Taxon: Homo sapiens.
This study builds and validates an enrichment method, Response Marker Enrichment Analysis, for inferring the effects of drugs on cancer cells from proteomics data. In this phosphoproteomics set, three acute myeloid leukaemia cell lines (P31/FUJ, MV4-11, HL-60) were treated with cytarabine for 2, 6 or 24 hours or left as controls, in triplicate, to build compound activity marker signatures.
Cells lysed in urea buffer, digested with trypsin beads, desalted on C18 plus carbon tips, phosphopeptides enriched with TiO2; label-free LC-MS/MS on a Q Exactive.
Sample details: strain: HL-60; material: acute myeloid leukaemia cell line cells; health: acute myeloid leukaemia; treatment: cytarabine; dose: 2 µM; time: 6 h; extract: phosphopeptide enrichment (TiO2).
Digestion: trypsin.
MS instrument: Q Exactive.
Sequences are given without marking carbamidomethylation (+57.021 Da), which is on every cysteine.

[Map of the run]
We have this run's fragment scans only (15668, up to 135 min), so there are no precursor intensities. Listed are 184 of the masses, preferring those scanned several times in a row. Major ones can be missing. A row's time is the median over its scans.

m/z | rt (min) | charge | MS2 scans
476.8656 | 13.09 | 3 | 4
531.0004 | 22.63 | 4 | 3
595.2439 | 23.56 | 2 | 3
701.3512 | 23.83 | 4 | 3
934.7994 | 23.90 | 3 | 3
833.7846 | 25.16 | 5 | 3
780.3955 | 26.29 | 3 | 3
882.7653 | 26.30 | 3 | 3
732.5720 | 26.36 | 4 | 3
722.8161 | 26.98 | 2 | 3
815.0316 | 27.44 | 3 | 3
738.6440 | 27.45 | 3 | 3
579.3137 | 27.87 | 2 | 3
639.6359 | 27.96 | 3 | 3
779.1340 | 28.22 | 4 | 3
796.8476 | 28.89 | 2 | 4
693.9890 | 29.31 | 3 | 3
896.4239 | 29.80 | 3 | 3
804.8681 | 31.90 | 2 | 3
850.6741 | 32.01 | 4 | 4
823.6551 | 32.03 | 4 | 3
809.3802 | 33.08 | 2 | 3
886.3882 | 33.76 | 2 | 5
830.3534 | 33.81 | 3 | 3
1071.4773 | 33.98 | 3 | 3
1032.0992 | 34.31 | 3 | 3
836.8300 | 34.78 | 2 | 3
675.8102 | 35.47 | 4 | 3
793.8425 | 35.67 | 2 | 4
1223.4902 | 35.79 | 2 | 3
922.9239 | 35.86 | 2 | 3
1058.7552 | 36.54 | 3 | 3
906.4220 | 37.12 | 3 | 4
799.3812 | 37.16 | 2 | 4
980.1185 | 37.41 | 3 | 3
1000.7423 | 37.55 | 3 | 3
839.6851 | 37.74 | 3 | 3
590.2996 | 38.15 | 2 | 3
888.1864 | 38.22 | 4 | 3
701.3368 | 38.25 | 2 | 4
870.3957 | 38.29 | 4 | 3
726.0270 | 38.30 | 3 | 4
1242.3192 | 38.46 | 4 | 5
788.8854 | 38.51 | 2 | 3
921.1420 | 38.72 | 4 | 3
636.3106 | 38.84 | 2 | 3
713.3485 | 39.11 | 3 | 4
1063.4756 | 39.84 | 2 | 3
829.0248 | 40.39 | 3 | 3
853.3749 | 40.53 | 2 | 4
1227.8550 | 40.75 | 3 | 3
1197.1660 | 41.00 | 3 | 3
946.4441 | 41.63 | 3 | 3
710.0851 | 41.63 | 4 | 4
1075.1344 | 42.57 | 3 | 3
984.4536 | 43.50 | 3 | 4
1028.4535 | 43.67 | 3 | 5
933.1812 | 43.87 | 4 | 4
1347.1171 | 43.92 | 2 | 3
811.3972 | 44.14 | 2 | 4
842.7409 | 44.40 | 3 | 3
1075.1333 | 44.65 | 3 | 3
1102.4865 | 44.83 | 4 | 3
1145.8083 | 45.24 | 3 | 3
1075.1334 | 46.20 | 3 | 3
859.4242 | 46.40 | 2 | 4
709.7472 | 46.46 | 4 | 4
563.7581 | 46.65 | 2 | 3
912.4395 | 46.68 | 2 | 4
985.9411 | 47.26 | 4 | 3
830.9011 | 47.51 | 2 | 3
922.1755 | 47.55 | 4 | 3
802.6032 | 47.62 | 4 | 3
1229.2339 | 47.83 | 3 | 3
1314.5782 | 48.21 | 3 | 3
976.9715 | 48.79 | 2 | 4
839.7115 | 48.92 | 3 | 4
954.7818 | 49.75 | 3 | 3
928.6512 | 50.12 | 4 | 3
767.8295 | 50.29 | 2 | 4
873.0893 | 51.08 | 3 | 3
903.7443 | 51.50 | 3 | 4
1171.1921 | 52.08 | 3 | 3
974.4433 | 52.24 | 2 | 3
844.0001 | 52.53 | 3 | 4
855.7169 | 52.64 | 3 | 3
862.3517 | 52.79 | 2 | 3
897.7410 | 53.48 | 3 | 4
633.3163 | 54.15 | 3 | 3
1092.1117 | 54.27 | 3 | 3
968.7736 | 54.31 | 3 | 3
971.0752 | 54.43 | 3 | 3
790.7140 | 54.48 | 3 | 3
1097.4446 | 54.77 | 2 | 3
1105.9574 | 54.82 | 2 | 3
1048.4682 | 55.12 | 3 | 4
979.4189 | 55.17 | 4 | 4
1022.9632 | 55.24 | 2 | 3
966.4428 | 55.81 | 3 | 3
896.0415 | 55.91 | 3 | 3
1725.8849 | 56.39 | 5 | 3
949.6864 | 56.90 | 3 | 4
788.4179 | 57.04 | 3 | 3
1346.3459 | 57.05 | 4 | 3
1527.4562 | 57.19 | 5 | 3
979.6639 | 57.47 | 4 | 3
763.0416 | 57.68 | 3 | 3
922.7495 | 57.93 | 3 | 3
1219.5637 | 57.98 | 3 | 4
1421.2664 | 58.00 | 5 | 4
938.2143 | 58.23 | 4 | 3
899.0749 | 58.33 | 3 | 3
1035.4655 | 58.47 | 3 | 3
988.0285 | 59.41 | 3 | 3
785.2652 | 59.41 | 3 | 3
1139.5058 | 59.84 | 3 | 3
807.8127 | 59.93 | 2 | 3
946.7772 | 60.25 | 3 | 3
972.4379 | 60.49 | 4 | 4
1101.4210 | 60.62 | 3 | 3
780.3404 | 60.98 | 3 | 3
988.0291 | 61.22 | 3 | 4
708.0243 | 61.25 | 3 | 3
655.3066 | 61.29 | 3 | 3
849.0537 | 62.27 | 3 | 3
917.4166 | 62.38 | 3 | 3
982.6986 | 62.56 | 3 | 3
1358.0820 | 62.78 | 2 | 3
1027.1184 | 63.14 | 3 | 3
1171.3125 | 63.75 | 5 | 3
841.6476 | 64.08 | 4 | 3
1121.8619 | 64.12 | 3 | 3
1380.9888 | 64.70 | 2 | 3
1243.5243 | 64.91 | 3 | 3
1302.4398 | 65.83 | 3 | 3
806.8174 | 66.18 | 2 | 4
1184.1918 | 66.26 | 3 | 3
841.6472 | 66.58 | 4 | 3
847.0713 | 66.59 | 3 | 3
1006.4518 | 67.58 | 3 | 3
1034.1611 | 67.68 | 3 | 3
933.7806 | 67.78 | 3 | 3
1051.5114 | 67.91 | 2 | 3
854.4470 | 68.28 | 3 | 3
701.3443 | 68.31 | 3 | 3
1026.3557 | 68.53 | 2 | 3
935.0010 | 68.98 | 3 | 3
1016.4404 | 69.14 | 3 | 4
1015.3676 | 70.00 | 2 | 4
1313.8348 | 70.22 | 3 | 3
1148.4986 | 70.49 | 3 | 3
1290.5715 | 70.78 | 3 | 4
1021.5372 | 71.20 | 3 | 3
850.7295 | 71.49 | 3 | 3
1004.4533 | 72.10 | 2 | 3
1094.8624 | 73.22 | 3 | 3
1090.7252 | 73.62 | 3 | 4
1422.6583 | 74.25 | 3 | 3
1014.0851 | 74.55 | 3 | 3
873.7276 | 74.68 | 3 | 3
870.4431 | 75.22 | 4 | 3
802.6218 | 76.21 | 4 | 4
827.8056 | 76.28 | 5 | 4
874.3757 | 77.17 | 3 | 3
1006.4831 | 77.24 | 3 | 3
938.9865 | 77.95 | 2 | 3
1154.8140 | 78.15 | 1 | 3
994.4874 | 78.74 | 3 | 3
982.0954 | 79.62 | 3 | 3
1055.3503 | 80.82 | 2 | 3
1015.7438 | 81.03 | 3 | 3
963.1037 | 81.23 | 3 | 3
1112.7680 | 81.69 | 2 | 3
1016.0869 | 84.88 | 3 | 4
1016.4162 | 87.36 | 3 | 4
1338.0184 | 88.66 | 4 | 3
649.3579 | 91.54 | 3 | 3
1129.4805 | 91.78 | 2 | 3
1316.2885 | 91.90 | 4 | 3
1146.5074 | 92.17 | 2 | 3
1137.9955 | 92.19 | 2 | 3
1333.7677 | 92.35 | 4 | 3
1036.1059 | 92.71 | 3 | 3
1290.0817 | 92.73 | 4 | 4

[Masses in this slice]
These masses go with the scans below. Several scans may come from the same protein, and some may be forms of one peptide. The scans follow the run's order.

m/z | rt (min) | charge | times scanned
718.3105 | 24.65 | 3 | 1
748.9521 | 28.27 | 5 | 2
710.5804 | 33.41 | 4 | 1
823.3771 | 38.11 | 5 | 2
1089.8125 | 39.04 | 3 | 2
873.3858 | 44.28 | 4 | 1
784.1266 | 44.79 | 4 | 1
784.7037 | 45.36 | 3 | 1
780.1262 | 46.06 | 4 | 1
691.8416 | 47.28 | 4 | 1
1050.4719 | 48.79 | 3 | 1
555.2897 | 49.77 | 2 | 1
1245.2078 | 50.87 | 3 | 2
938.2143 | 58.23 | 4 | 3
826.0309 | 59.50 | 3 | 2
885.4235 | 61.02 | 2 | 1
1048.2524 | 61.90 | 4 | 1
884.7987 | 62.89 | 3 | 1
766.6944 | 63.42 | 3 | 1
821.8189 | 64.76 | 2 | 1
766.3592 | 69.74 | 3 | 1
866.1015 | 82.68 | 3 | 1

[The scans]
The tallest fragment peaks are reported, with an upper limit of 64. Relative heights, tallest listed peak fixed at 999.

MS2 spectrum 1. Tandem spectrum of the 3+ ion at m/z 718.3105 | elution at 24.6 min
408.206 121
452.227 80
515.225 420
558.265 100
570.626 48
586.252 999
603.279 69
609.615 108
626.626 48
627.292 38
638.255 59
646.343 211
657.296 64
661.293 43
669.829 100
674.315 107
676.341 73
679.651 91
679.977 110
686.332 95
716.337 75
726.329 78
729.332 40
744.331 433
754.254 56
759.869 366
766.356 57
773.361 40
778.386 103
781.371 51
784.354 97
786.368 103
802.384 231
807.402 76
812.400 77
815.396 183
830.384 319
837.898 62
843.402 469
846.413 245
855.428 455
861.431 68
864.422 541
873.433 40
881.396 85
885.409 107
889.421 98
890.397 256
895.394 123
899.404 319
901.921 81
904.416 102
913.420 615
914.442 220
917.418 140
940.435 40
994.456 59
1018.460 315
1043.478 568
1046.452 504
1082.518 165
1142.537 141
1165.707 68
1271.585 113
Peptide: SAVGHEYVAEVEKHSS(+79.97)QTD, 50% or SAVGHEYVAEVEKHS(+79.97)SQTD, 25% or SAVGHEYVAEVEKHSSQT(+79.97)D, 25%
Protein: Hematopoietic lineage cell-specific protein (HCLS1, P14317)
Assigned peaks (first sequence): 754.254 = y6 | 452.227 = b5 | 744.331 = b7 | 843.402 = b8 | 914.442 = b9 | 1043.478 = b10 | 1142.537 = b11 | 1271.585 = b12 | 812.400 = b15^2 | 784.354 = y7-H3PO4 | 899.404 = y16-H3PO4^2 | 726.329 = b7-H2O | 627.292 = b12-H2O^2 | 759.869 = b14-H2O^2 | 716.337 = a7

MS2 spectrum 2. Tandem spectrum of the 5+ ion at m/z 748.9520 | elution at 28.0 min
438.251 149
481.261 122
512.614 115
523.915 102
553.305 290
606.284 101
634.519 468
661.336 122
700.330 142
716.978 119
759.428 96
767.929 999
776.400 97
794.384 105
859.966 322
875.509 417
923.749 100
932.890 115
Peptide: no peptide assigned

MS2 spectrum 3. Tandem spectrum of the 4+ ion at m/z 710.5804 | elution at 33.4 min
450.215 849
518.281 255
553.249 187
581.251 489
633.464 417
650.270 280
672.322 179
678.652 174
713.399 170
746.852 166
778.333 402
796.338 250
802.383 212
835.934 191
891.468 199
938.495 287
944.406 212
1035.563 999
Peptide: HSPQMSQFQSLTHQS(+79.97)PPQQNVQPK, 65% or HSPQMSQFQS(+79.97)LTHQSPPQQNVQPK, 15% or HSPQMSQFQSLT(+79.97)HQSPPQQNVQPK, 5%
Protein: Bromodomain-containing protein 4 (BRD4, O60885)
Assigned peaks (first sequence): 713.399 = y6 | 938.495 = y8 | 1035.563 = y9 | 518.281 = y9^2 | 450.215 = b4 | 581.251 = b5 | 796.338 = b7 | 835.934 = y15-H3PO4^2 | 650.270 = b6-H2O | 778.333 = b7-H2O

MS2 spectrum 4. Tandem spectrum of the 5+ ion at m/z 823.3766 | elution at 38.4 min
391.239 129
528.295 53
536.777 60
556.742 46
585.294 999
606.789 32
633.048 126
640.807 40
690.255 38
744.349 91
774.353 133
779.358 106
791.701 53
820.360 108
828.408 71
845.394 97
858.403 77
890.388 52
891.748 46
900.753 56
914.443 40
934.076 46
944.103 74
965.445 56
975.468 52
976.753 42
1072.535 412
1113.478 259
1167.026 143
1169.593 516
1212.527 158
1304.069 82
Peptide: QIAQSKEDDDVIVNKPHVS(+79.97)DEEEEEPPFYHHPFK, 50% or QIAQS(+79.97)KEDDDVIVNKPHVSDEEEEEPPFYHHPFK, 10%
Protein: Protein SON (SON, P18583), if the peptide is right
Assigned peaks (first sequence): 391.239 = y3 | 528.295 = y4 | 828.408 = y6 | 975.468 = y7 | 1072.535 = y8 | 536.777 = y8^2 | 1169.593 = y9 | 585.294 = y9^2 | 640.807 = y10-H2O^2 | 1113.478 = b10-NH3 | 556.742 = b10-H2O^2 | 1212.527 = b11-NH3 | 779.358 = internal PPFYHH

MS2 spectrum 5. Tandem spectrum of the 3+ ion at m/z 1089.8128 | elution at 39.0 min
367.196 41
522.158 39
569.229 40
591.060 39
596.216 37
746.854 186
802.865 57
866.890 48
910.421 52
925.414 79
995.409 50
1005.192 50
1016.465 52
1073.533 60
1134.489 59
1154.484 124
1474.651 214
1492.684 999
Peptide: QTNNQNWGS(+79.97)QPIAQQPLQGGDHSGNYGYK, 55% or QT(+79.97)NNQNWGSQPIAQQPLQGGDHSGNYGYK, 5%
Protein: Heterogeneous nuclear ribonucleoprotein Q (SYNCRIP, O60506), if the peptide is right
Assigned peaks (first sequence): 367.196 = y3 | 925.414 = y8 | 1154.484 = y11 | 1492.684 = y14 | 746.854 = y14^2 | 910.421 = y17^2 | 1474.651 = y14-H2O | 569.229 = b5-NH3

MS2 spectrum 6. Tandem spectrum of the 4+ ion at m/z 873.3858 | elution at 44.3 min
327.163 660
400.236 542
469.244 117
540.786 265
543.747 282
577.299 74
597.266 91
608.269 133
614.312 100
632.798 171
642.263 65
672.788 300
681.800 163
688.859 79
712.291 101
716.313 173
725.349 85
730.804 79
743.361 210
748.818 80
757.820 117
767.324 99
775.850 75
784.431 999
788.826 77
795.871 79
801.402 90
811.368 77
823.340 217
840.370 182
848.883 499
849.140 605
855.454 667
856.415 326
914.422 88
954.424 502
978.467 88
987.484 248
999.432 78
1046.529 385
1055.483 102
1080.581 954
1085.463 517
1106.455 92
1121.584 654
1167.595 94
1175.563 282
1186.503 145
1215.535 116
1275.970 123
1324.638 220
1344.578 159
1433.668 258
Peptide: (+42.01)-AAAAAAGSGT(+79.97)PREEEGPAGEAAAS(+79.97)QPQAPTSVPGAR, 25% or (+42.01)-AAAAAAGS(+79.97)GT(+79.97)PREEEGPAGEAAASQPQAPTSVPGAR, 20% or (+42.01)-AAAAAAGS(+79.97)GTPREEEGPAGEAAAS(+79.97)QPQAPTSVPGAR, 10%
Protein: DNA polymerase epsilon subunit 4 (POLE4, Q9NR33), if the peptide is right
Assigned peaks (first sequence): 400.236 = y4 | 784.431 = y8 | 855.454 = y9 | 1080.581 = y11 | 540.786 = y11^2 | 327.163 = b4 | 469.244 = b6 | 681.800 = b14^2 | 823.340 = b17^2 | 914.422 = y19-H2O^2 | 543.747 = b12-H2O^2 | 1215.535 = b13-H2O | 608.269 = b13-H2O^2 | 1344.578 = b14-H2O | 632.798 = b14-H3PO4^2 | 672.788 = b14-H2O^2 | 848.883 = parent-H3PO4^4 | 849.140 = parent-H3PO4^4 M+1

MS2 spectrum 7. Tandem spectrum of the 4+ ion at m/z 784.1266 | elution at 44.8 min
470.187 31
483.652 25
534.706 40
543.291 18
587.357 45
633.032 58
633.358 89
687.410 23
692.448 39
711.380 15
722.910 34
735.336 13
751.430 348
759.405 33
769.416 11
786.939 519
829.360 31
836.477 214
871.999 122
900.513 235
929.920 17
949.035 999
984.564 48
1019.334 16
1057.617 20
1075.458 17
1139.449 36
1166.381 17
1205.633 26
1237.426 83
Peptide: EM(+15.99)AHGS(+79.97)QEAEAPGAVAGAAEVPREPPILPR, 90%
Protein: NudC domain-containing protein 3 (NUDCD3, Q8IVD9)
Assigned peaks: 692.448 = y6 | 587.357 = y10^2 | 687.410 = y12^2 | 722.910 = y13^2 | 751.430 = y14^2 | 786.939 = y15^2 | 836.477 = y16^2 | 871.999 = y17^2 | 900.513 = y18^2 | 949.035 = y19^2 | 633.032 = y19^3 | 984.564 = y20^2 | 483.652 = b8^2 | 1166.381 = b10 | 1237.426 = b11 | 1057.617 = y9-NH3 | 1019.334 = b9-H2O | 470.187 = b9-H3PO4^2 | 534.706 = b10-H3PO4^2 | 1139.449 = b11-H3PO4

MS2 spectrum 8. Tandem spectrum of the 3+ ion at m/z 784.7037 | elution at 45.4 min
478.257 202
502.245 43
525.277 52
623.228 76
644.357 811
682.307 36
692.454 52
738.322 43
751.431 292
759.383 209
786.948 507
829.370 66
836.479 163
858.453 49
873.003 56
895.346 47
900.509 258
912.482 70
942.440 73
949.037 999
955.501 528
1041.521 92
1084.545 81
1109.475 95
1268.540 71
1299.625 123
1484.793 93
Peptide: TGLS(+79.97)IRSSQEEEPVDPQLMR, 30% or TGLSIRS(+79.97)SQEEEPVDPQLMR, 20% or TGLSIRSS(+79.97)QEEEPVDPQLMR, 20% or T(+79.97)GLSIRSSQEEEPVDPQLMR, 20%
Protein: Pre-B-cell leukemia transcription factor 2 (PBX2, P40425)
Assigned peaks (first sequence): 644.357 = y5 | 759.383 = y6 | 858.453 = y7 | 955.501 = y8 | 478.257 = y8^2 | 1084.545 = y9 | 1268.540 = b11 | 912.482 = b9-H3PO4 | 1041.521 = b10-H3PO4 | 1299.625 = b12-H3PO4

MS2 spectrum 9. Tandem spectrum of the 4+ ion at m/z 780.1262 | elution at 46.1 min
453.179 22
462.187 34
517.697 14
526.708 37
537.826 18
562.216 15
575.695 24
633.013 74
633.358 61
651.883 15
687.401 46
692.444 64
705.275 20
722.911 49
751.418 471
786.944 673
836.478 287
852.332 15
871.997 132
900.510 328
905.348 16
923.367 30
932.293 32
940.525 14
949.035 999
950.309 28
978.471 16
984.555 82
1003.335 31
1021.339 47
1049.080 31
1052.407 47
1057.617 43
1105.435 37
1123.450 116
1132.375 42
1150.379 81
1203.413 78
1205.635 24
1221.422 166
Compared with scan 7, this peptide measures about 16.00 Da lighter. The peaks in common include that scan's y13^2, y14^2, y15^2, y16^2, y17^2, y18^2, y19^2 and y20^2. Shifted by that mass: that scan's b10 to 1150.379, b11 to 1221.422.
Peptide: EMAHGS(+79.97)QEAEAPGAVAGAAEVPREPPILPR, 90%
Protein: NudC domain-containing protein 3 (NUDCD3, Q8IVD9)
Assigned peaks: 692.444 = y6 | 537.826 = y9^2 | 651.883 = y11^2 | 687.401 = y12^2 | 722.911 = y13^2 | 751.418 = y14^2 | 786.944 = y15^2 | 836.478 = y16^2 | 871.997 = y17^2 | 900.510 = y18^2 | 949.035 = y19^2 | 984.555 = y20^2 | 1049.080 = y21^2 | 950.309 = b8 | 1021.339 = b9 | 1150.379 = b10 | 575.695 = b10^2 | 1221.422 = b11 | 1057.617 = y9-NH3 | 940.525 = y19-NH3^2 | 852.332 = b8-H3PO4 | 932.293 = b8-H2O | 923.367 = b9-H3PO4 | 1003.335 = b9-H2O | 462.187 = b9-H3PO4^2 | 1052.407 = b10-H3PO4 | 1132.375 = b10-H2O | 526.708 = b10-H3PO4^2 | 1123.450 = b11-H3PO4 | 1203.413 = b11-H2O | 562.216 = b11-H3PO4^2

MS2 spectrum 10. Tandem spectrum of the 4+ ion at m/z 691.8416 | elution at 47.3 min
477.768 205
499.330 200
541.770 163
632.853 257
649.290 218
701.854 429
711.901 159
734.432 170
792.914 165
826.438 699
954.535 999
Peptide: VLRPPGGGSNFS(+79.97)LGFDEPTEQPVRK, 35% or VLRPPGGGS(+79.97)NFSLGFDEPTEQPVRK, 25%
Protein: Jupiter microtubule associated homolog 1 (JPT1, Q9UK76), if the peptide is right
Assigned peaks (first sequence): 499.330 = y4 | 954.535 = y8 | 477.768 = y8^2 | 701.854 = y12^2 | 734.432 = b8 | 792.914 = y14-H3PO4^2 | 632.853 = b13-H3PO4^2

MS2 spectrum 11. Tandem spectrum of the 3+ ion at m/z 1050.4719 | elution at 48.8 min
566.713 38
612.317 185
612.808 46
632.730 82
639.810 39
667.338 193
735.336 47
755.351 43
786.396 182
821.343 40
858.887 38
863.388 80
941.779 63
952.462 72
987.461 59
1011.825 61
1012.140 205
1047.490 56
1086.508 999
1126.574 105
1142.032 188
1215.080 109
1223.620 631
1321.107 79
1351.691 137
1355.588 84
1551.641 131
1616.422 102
Peptide: QTLS(+79.97)PDQQPTAWSYDQPPKDSPLGPCR, 80% or QT(+79.97)LSPDQQPTAWSYDQPPKDSPLGPCR, 10%
Protein: Phosphatidylinositol 3,4,5-trisphosphate 5-phosphatase 1 (INPP5D, Q92835)
Assigned peaks (first sequence): 786.396 = y7 | 1126.574 = y10 | 1223.620 = y11 | 612.317 = y11^2 | 1351.691 = y12 | 987.461 = y17^2 | 1086.508 = y19^2 | 667.338 = y12-H2O^2 | 1142.032 = y20-NH3^2

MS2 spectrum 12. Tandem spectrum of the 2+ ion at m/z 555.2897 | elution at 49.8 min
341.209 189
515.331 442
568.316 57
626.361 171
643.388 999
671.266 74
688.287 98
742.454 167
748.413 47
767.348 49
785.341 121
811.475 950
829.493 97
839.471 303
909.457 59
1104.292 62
Peptide: SLS(+79.97)VQNLIR, 90% or S(+79.97)LSVQNLIR, 10%
Protein: Potassium voltage-gated channel subfamily KQT member 5 (KCNQ5, Q9NR82)
Assigned peaks (first sequence): 515.331 = y4 | 643.388 = y5 | 742.454 = y6 | 909.457 = y7 | 626.361 = y5-NH3 | 811.475 = y7-H3PO4

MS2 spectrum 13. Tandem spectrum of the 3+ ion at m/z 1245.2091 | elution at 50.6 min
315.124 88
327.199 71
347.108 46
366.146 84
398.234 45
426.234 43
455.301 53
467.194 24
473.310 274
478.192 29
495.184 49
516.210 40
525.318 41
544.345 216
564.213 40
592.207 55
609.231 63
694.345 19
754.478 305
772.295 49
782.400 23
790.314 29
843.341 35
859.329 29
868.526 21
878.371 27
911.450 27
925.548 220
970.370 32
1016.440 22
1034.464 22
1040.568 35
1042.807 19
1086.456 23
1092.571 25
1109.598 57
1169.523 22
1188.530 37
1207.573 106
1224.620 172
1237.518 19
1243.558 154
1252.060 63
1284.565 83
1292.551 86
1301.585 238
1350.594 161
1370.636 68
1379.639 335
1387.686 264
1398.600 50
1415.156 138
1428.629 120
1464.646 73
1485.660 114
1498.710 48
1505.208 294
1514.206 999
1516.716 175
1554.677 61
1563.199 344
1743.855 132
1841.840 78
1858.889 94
Peptide: YMAENPTAGVVQEEEEDNLEYDS(+79.97)DGNPIAPTKK, 99%
Protein: ATP-dependent RNA helicase DDX42 (DDX42, Q86XP3)
Assigned peaks: 473.310 = y4 | 544.345 = y5 | 754.478 = y7 | 868.526 = y8 | 925.548 = y9 | 1040.568 = y10 | 1207.573 = y11 | 1485.660 = y13 | 1841.840 = y16 | 1350.594 = y23^2 | 1428.629 = y25^2 | 1563.199 = y28^2 | 366.146 = b3 | 495.184 = b4 | 609.231 = b5 | 878.371 = b8 | 1034.464 = b10 | 455.301 = y4-H2O | 1109.598 = y11-H3PO4 | 1224.620 = y12-H3PO4 | 1387.686 = y13-H3PO4 | 694.345 = y13-H3PO4^2 | 1516.716 = y14-H3PO4 | 1743.855 = y16-H3PO4 | 1858.889 = y17-H3PO4 | 1252.060 = y22-H3PO4^2 | 1292.551 = y22-NH3^2 | 1301.585 = y23-H3PO4^2 | 1379.639 = y25-H3PO4^2 | 1415.156 = y26-H3PO4^2 | 1514.206 = y28-H3PO4^2 | 1554.677 = y28-NH3^2 | 592.207 = b5-NH3 | 790.314 = b7-NH3 | 1016.440 = b10-H2O | 467.194 = a4 | 426.234 = internal PTAGV

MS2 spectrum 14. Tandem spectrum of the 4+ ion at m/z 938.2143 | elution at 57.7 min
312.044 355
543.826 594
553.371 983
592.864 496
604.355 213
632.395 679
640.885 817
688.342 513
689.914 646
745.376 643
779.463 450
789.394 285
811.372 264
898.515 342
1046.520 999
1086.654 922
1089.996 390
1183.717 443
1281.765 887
Peptide: KPSKYPLCSADAAVSTT(+79.97)PPGS(+79.97)PPPPPPLPEPPVLK, 20% or KPSKYPLCSADAAVS(+79.97)TTPPGS(+79.97)PPPPPPLPEPPVLK, 5% or KPSKYPLCSADAAVS(+79.97)TT(+79.97)PPGSPPPPPPLPEPPVLK, 5% or KPSKYPLCSADAAVST(+79.97)TPPGS(+79.97)PPPPPPLPEPPVLK, 5%
Protein: Death-inducer obliterator 1 (DIDO1, Q9BTC0), if the peptide is right
Assigned peaks (first sequence): 553.371 = y5 | 779.463 = y7 | 1086.654 = y10 | 543.826 = y10^2 | 1183.717 = y11 | 640.885 = y12^2 | 604.355 = b5

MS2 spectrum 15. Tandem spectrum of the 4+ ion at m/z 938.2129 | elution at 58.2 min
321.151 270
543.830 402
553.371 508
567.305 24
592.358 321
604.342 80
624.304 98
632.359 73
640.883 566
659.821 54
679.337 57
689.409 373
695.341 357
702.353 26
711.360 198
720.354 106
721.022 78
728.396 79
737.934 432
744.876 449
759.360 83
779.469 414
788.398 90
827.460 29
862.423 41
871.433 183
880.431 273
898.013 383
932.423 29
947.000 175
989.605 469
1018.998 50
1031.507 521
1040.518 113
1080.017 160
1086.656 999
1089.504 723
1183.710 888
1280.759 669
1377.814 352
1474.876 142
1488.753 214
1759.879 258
Peptide: KPSKYPLCSADAAVSTT(+79.97)PPGS(+79.97)PPPPPPLPEPPVLK, 70% or KPSKYPLCSADAAVS(+79.97)TTPPGS(+79.97)PPPPPPLPEPPVLK, 15% or KPSKYPLCSADAAVST(+79.97)TPPGS(+79.97)PPPPPPLPEPPVLK, 10%
Protein: Death-inducer obliterator 1 (DIDO1, Q9BTC0)
Assigned peaks (first sequence): 553.371 = y5 | 779.469 = y7 | 989.605 = y9 | 1086.656 = y10 | 543.830 = y10^2 | 1183.710 = y11 | 592.358 = y11^2 | 1280.759 = y12 | 640.883 = y12^2 | 1377.814 = y13 | 689.409 = y13^2 | 1474.876 = y14 | 737.934 = y14^2 | 947.000 = y18^2 | 604.342 = b5 | 624.304 = b11^2 | 659.821 = b12^2 | 695.341 = b13^2 | 1488.753 = b14 | 744.876 = b14^2 | 788.398 = b15^2 | 898.013 = y18-H3PO4^2 | 1759.879 = b17-H3PO4 | 880.431 = b17-H3PO4^2 | 1089.504 = b21-H3PO4^2

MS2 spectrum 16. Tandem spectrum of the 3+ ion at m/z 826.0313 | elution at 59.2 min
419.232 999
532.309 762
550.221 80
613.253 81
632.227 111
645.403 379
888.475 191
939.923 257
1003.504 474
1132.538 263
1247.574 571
Peptide: S(+79.97)QLSFAEDISADEDDQILSQGK, 40% or SQLS(+79.97)FAEDISADEDDQILSQGK, 35% or SQLSFAEDIS(+79.97)ADEDDQILSQGK, 15%
Protein: Ribosomal RNA processing protein 1 homolog B (RRP1B, Q14684)
Assigned peaks (first sequence): 419.232 = y4 | 532.309 = y5 | 645.403 = y6 | 888.475 = y8 | 1003.504 = y9 | 1132.538 = y10 | 1247.574 = y11

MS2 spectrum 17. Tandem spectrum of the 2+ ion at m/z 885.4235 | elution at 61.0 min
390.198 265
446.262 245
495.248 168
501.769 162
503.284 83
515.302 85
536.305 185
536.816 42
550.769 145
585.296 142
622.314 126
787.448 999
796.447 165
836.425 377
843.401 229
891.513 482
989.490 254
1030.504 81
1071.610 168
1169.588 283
Peptide: FELLPT(+79.97)PPLS(+79.97)PSRR, 85%
Protein: Myc proto-oncogene protein (MYC, P01106)
Assigned peaks: 515.302 = y4 | 989.490 = y8 | 495.248 = y8^2 | 390.198 = b3 | 503.284 = b4 | 891.513 = y8-H3PO4 | 446.262 = y8-H3PO4^2 | 1169.588 = y10-H3PO4 | 585.296 = y10-H3PO4^2 | 836.425 = parent-H3PO4^2

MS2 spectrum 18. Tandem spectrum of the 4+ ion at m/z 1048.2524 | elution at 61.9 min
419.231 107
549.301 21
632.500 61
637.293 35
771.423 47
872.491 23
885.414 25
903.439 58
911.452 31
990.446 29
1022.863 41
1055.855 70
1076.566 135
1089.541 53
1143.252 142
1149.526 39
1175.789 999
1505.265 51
Peptide: TVS(+79.97)SPIPYTPSPSSSRPIS(+79.97)PGLSYASHTVGFTPPTSLTR, 10% or TVS(+79.97)SPIPYTPS(+79.97)PSSSRPISPGLSYASHTVGFTPPTSLTR, 5% or T(+79.97)VSSPIPYTPSPSSSRPIS(+79.97)PGLSYASHTVGFTPPTSLTR, 5% or TVS(+79.97)S(+79.97)PIPYTPSPSSSRPISPGLSYASHTVGFTPPTSLTR, 5%
Protein: Coiled-coil domain-containing protein 6 (CCDC6, Q16204), if the peptide is right
Assigned peaks (first sequence): 771.423 = y7 | 872.491 = y8 | 1076.566 = y10 | 911.452 = y17^2

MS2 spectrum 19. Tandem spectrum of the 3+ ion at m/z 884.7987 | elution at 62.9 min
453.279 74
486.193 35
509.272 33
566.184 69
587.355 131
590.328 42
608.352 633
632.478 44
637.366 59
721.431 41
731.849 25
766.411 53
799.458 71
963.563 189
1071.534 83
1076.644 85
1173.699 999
Peptide: QGSFTIEKPS(+79.97)PNIPIELIPHINK, 70% or QGS(+79.97)FTIEKPSPNIPIELIPHINK, 10% or QGSFT(+79.97)IEKPSPNIPIELIPHINK, 5%
Protein: Centrosomal protein of 170 kDa (CEP170, Q5SW79)
Assigned peaks (first sequence): 608.352 = y5 | 721.431 = y6 | 963.563 = y8 | 1076.644 = y9 | 1173.699 = y10 | 587.355 = y10^2 | 1071.534 = b19^2

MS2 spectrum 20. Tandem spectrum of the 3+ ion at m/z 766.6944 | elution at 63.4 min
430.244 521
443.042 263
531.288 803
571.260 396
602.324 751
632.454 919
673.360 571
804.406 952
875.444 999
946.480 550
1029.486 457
Peptide: TDTS(+79.97)PVLETAGTVAAMAATPSAR, 55% or TDTSPVLETAGT(+79.97)VAAMAATPSAR, 10% or TDTSPVLET(+79.97)AGTVAAMAATPSAR, 10% or TDT(+79.97)SPVLETAGTVAAMAATPSAR, 10%
Protein: Pseudouridylate synthase TRUB1 (TRUB1, Q8WWH5)
Assigned peaks (first sequence): 430.244 = y4 | 531.288 = y5 | 602.324 = y6 | 673.360 = y7 | 804.406 = y8 | 875.444 = y9 | 946.480 = y10

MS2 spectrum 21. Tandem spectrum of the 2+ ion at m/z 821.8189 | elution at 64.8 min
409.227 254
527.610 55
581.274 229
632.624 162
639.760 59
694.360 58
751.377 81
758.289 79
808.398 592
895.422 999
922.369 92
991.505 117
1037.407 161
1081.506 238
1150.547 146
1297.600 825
Peptide: SCFS(+79.97)WSGGLGDFSR, 95%
Protein: Exonuclease 1 (EXO1, Q9UQ84)
Assigned peaks: 409.227 = y3 | 581.274 = y5 | 694.360 = y6 | 751.377 = y7 | 808.398 = y8 | 895.422 = y9 | 1081.506 = y10 | 1150.547 = y11-H3PO4 | 1297.600 = y12-H3PO4

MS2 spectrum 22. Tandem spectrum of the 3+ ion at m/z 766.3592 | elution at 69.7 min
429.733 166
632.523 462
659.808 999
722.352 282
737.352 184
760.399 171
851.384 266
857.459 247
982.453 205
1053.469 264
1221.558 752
Peptide: VTSGPSLGS(+79.97)LPPAAMESMESLR, 20% or VTSGPS(+79.97)LGSLPPAAMESMESLR, 15% or VTS(+79.97)GPSLGSLPPAAMESMESLR, 15% or VT(+79.97)SGPSLGSLPPAAMESMESLR, 10%
Protein: Phospholipase D1 (PLD1, Q13393), if the peptide is right
Assigned peaks (first sequence): 722.352 = y6 | 851.384 = y7 | 1053.469 = y9 | 1221.558 = y11 | 659.808 = y12^2

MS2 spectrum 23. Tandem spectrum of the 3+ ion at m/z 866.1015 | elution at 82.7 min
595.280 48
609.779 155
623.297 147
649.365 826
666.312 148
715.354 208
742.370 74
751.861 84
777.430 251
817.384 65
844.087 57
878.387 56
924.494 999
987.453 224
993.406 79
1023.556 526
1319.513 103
Peptide: SSSAPLIHGLS(+79.97)DLSQVFQPYTLR, 15% or S(+79.97)SSAPLIHGLSDLSQVFQPYTLR, 10% or SSS(+79.97)APLIHGLSDLSQVFQPYTLR, 10% or SSSAPLIHGLSDLS(+79.97)QVFQPYTLR, 10%
Protein: PABIR family member 2 (PABIR2, Q7Z309), if the peptide is right
Assigned peaks (first sequence): 649.365 = y5 | 777.430 = y6 | 924.494 = y7 | 1023.556 = y8 | 817.384 = y13^2

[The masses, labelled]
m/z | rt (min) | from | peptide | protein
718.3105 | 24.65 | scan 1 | SAVGHEYVAEVEKHSS(+79.97)QTD (site uncertain) | HCLS1
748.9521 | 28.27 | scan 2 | unknown | -
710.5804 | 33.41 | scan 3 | HSPQMSQFQSLTHQS(+79.97)PPQQNVQPK (site uncertain) | BRD4
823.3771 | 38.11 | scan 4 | QIAQSKEDDDVIVNKPHVS(+79.97)DEEEEEPPFYHHPFK (uncertain) | SON, if the peptide is right
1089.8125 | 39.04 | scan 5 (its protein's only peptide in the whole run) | QTNNQNWGS(+79.97)QPIAQQPLQGGDHSGNYGYK (uncertain) | SYNCRIP, if the peptide is right (rests on one peptide)
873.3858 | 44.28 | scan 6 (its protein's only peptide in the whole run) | (+42.01)-AAAAAAGSGT(+79.97)PREEEGPAGEAAAS(+79.97)QPQAPTSVPGAR (only a guess) | POLE4, if the peptide is right (rests on one peptide)
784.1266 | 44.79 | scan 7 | EM(+15.99)AHGS(+79.97)QEAEAPGAVAGAAEVPREPPILPR | NUDCD3
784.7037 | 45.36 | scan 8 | TGLS(+79.97)IRSSQEEEPVDPQLMR (site uncertain) | PBX2
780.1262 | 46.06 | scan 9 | EMAHGS(+79.97)QEAEAPGAVAGAAEVPREPPILPR | NUDCD3
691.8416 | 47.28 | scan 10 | VLRPPGGGSNFS(+79.97)LGFDEPTEQPVRK (only a guess) | JPT1, if the peptide is right
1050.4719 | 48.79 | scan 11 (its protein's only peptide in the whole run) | QTLS(+79.97)PDQQPTAWSYDQPPKDSPLGPCR (site uncertain) | INPP5D (rests on one peptide)
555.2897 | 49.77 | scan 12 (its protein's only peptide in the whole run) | SLS(+79.97)VQNLIR (site uncertain) | KCNQ5 (rests on one peptide)
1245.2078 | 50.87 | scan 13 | YMAENPTAGVVQEEEEDNLEYDS(+79.97)DGNPIAPTKK | DDX42
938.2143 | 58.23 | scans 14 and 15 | KPSKYPLCSADAAVSTT(+79.97)PPGS(+79.97)PPPPPPLPEPPVLK (site uncertain) | DIDO1
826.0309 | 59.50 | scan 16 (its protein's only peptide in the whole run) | S(+79.97)QLSFAEDISADEDDQILSQGK (site uncertain) | RRP1B (rests on one peptide)
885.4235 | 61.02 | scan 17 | FELLPT(+79.97)PPLS(+79.97)PSRR | MYC
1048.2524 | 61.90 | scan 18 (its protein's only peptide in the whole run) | TVS(+79.97)SPIPYTPSPSSSRPIS(+79.97)PGLSYASHTVGFTPPTSLTR (only a guess) | CCDC6, if the peptide is right (rests on one peptide)
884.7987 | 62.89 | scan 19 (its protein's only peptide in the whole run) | QGSFTIEKPS(+79.97)PNIPIELIPHINK (site uncertain) | CEP170 (rests on one peptide)
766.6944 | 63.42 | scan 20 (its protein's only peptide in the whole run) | TDTS(+79.97)PVLETAGTVAAMAATPSAR (site uncertain) | TRUB1 (rests on one peptide)
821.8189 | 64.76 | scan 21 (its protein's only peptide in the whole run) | SCFS(+79.97)WSGGLGDFSR | EXO1 (rests on one peptide)
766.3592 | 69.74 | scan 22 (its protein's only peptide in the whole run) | VTSGPSLGS(+79.97)LPPAAMESMESLR (only a guess) | PLD1, if the peptide is right (rests on one peptide)
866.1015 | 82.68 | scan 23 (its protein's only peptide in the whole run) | SSSAPLIHGLS(+79.97)DLSQVFQPYTLR (only a guess) | PABIR2, if the peptide is right (rests on one peptide)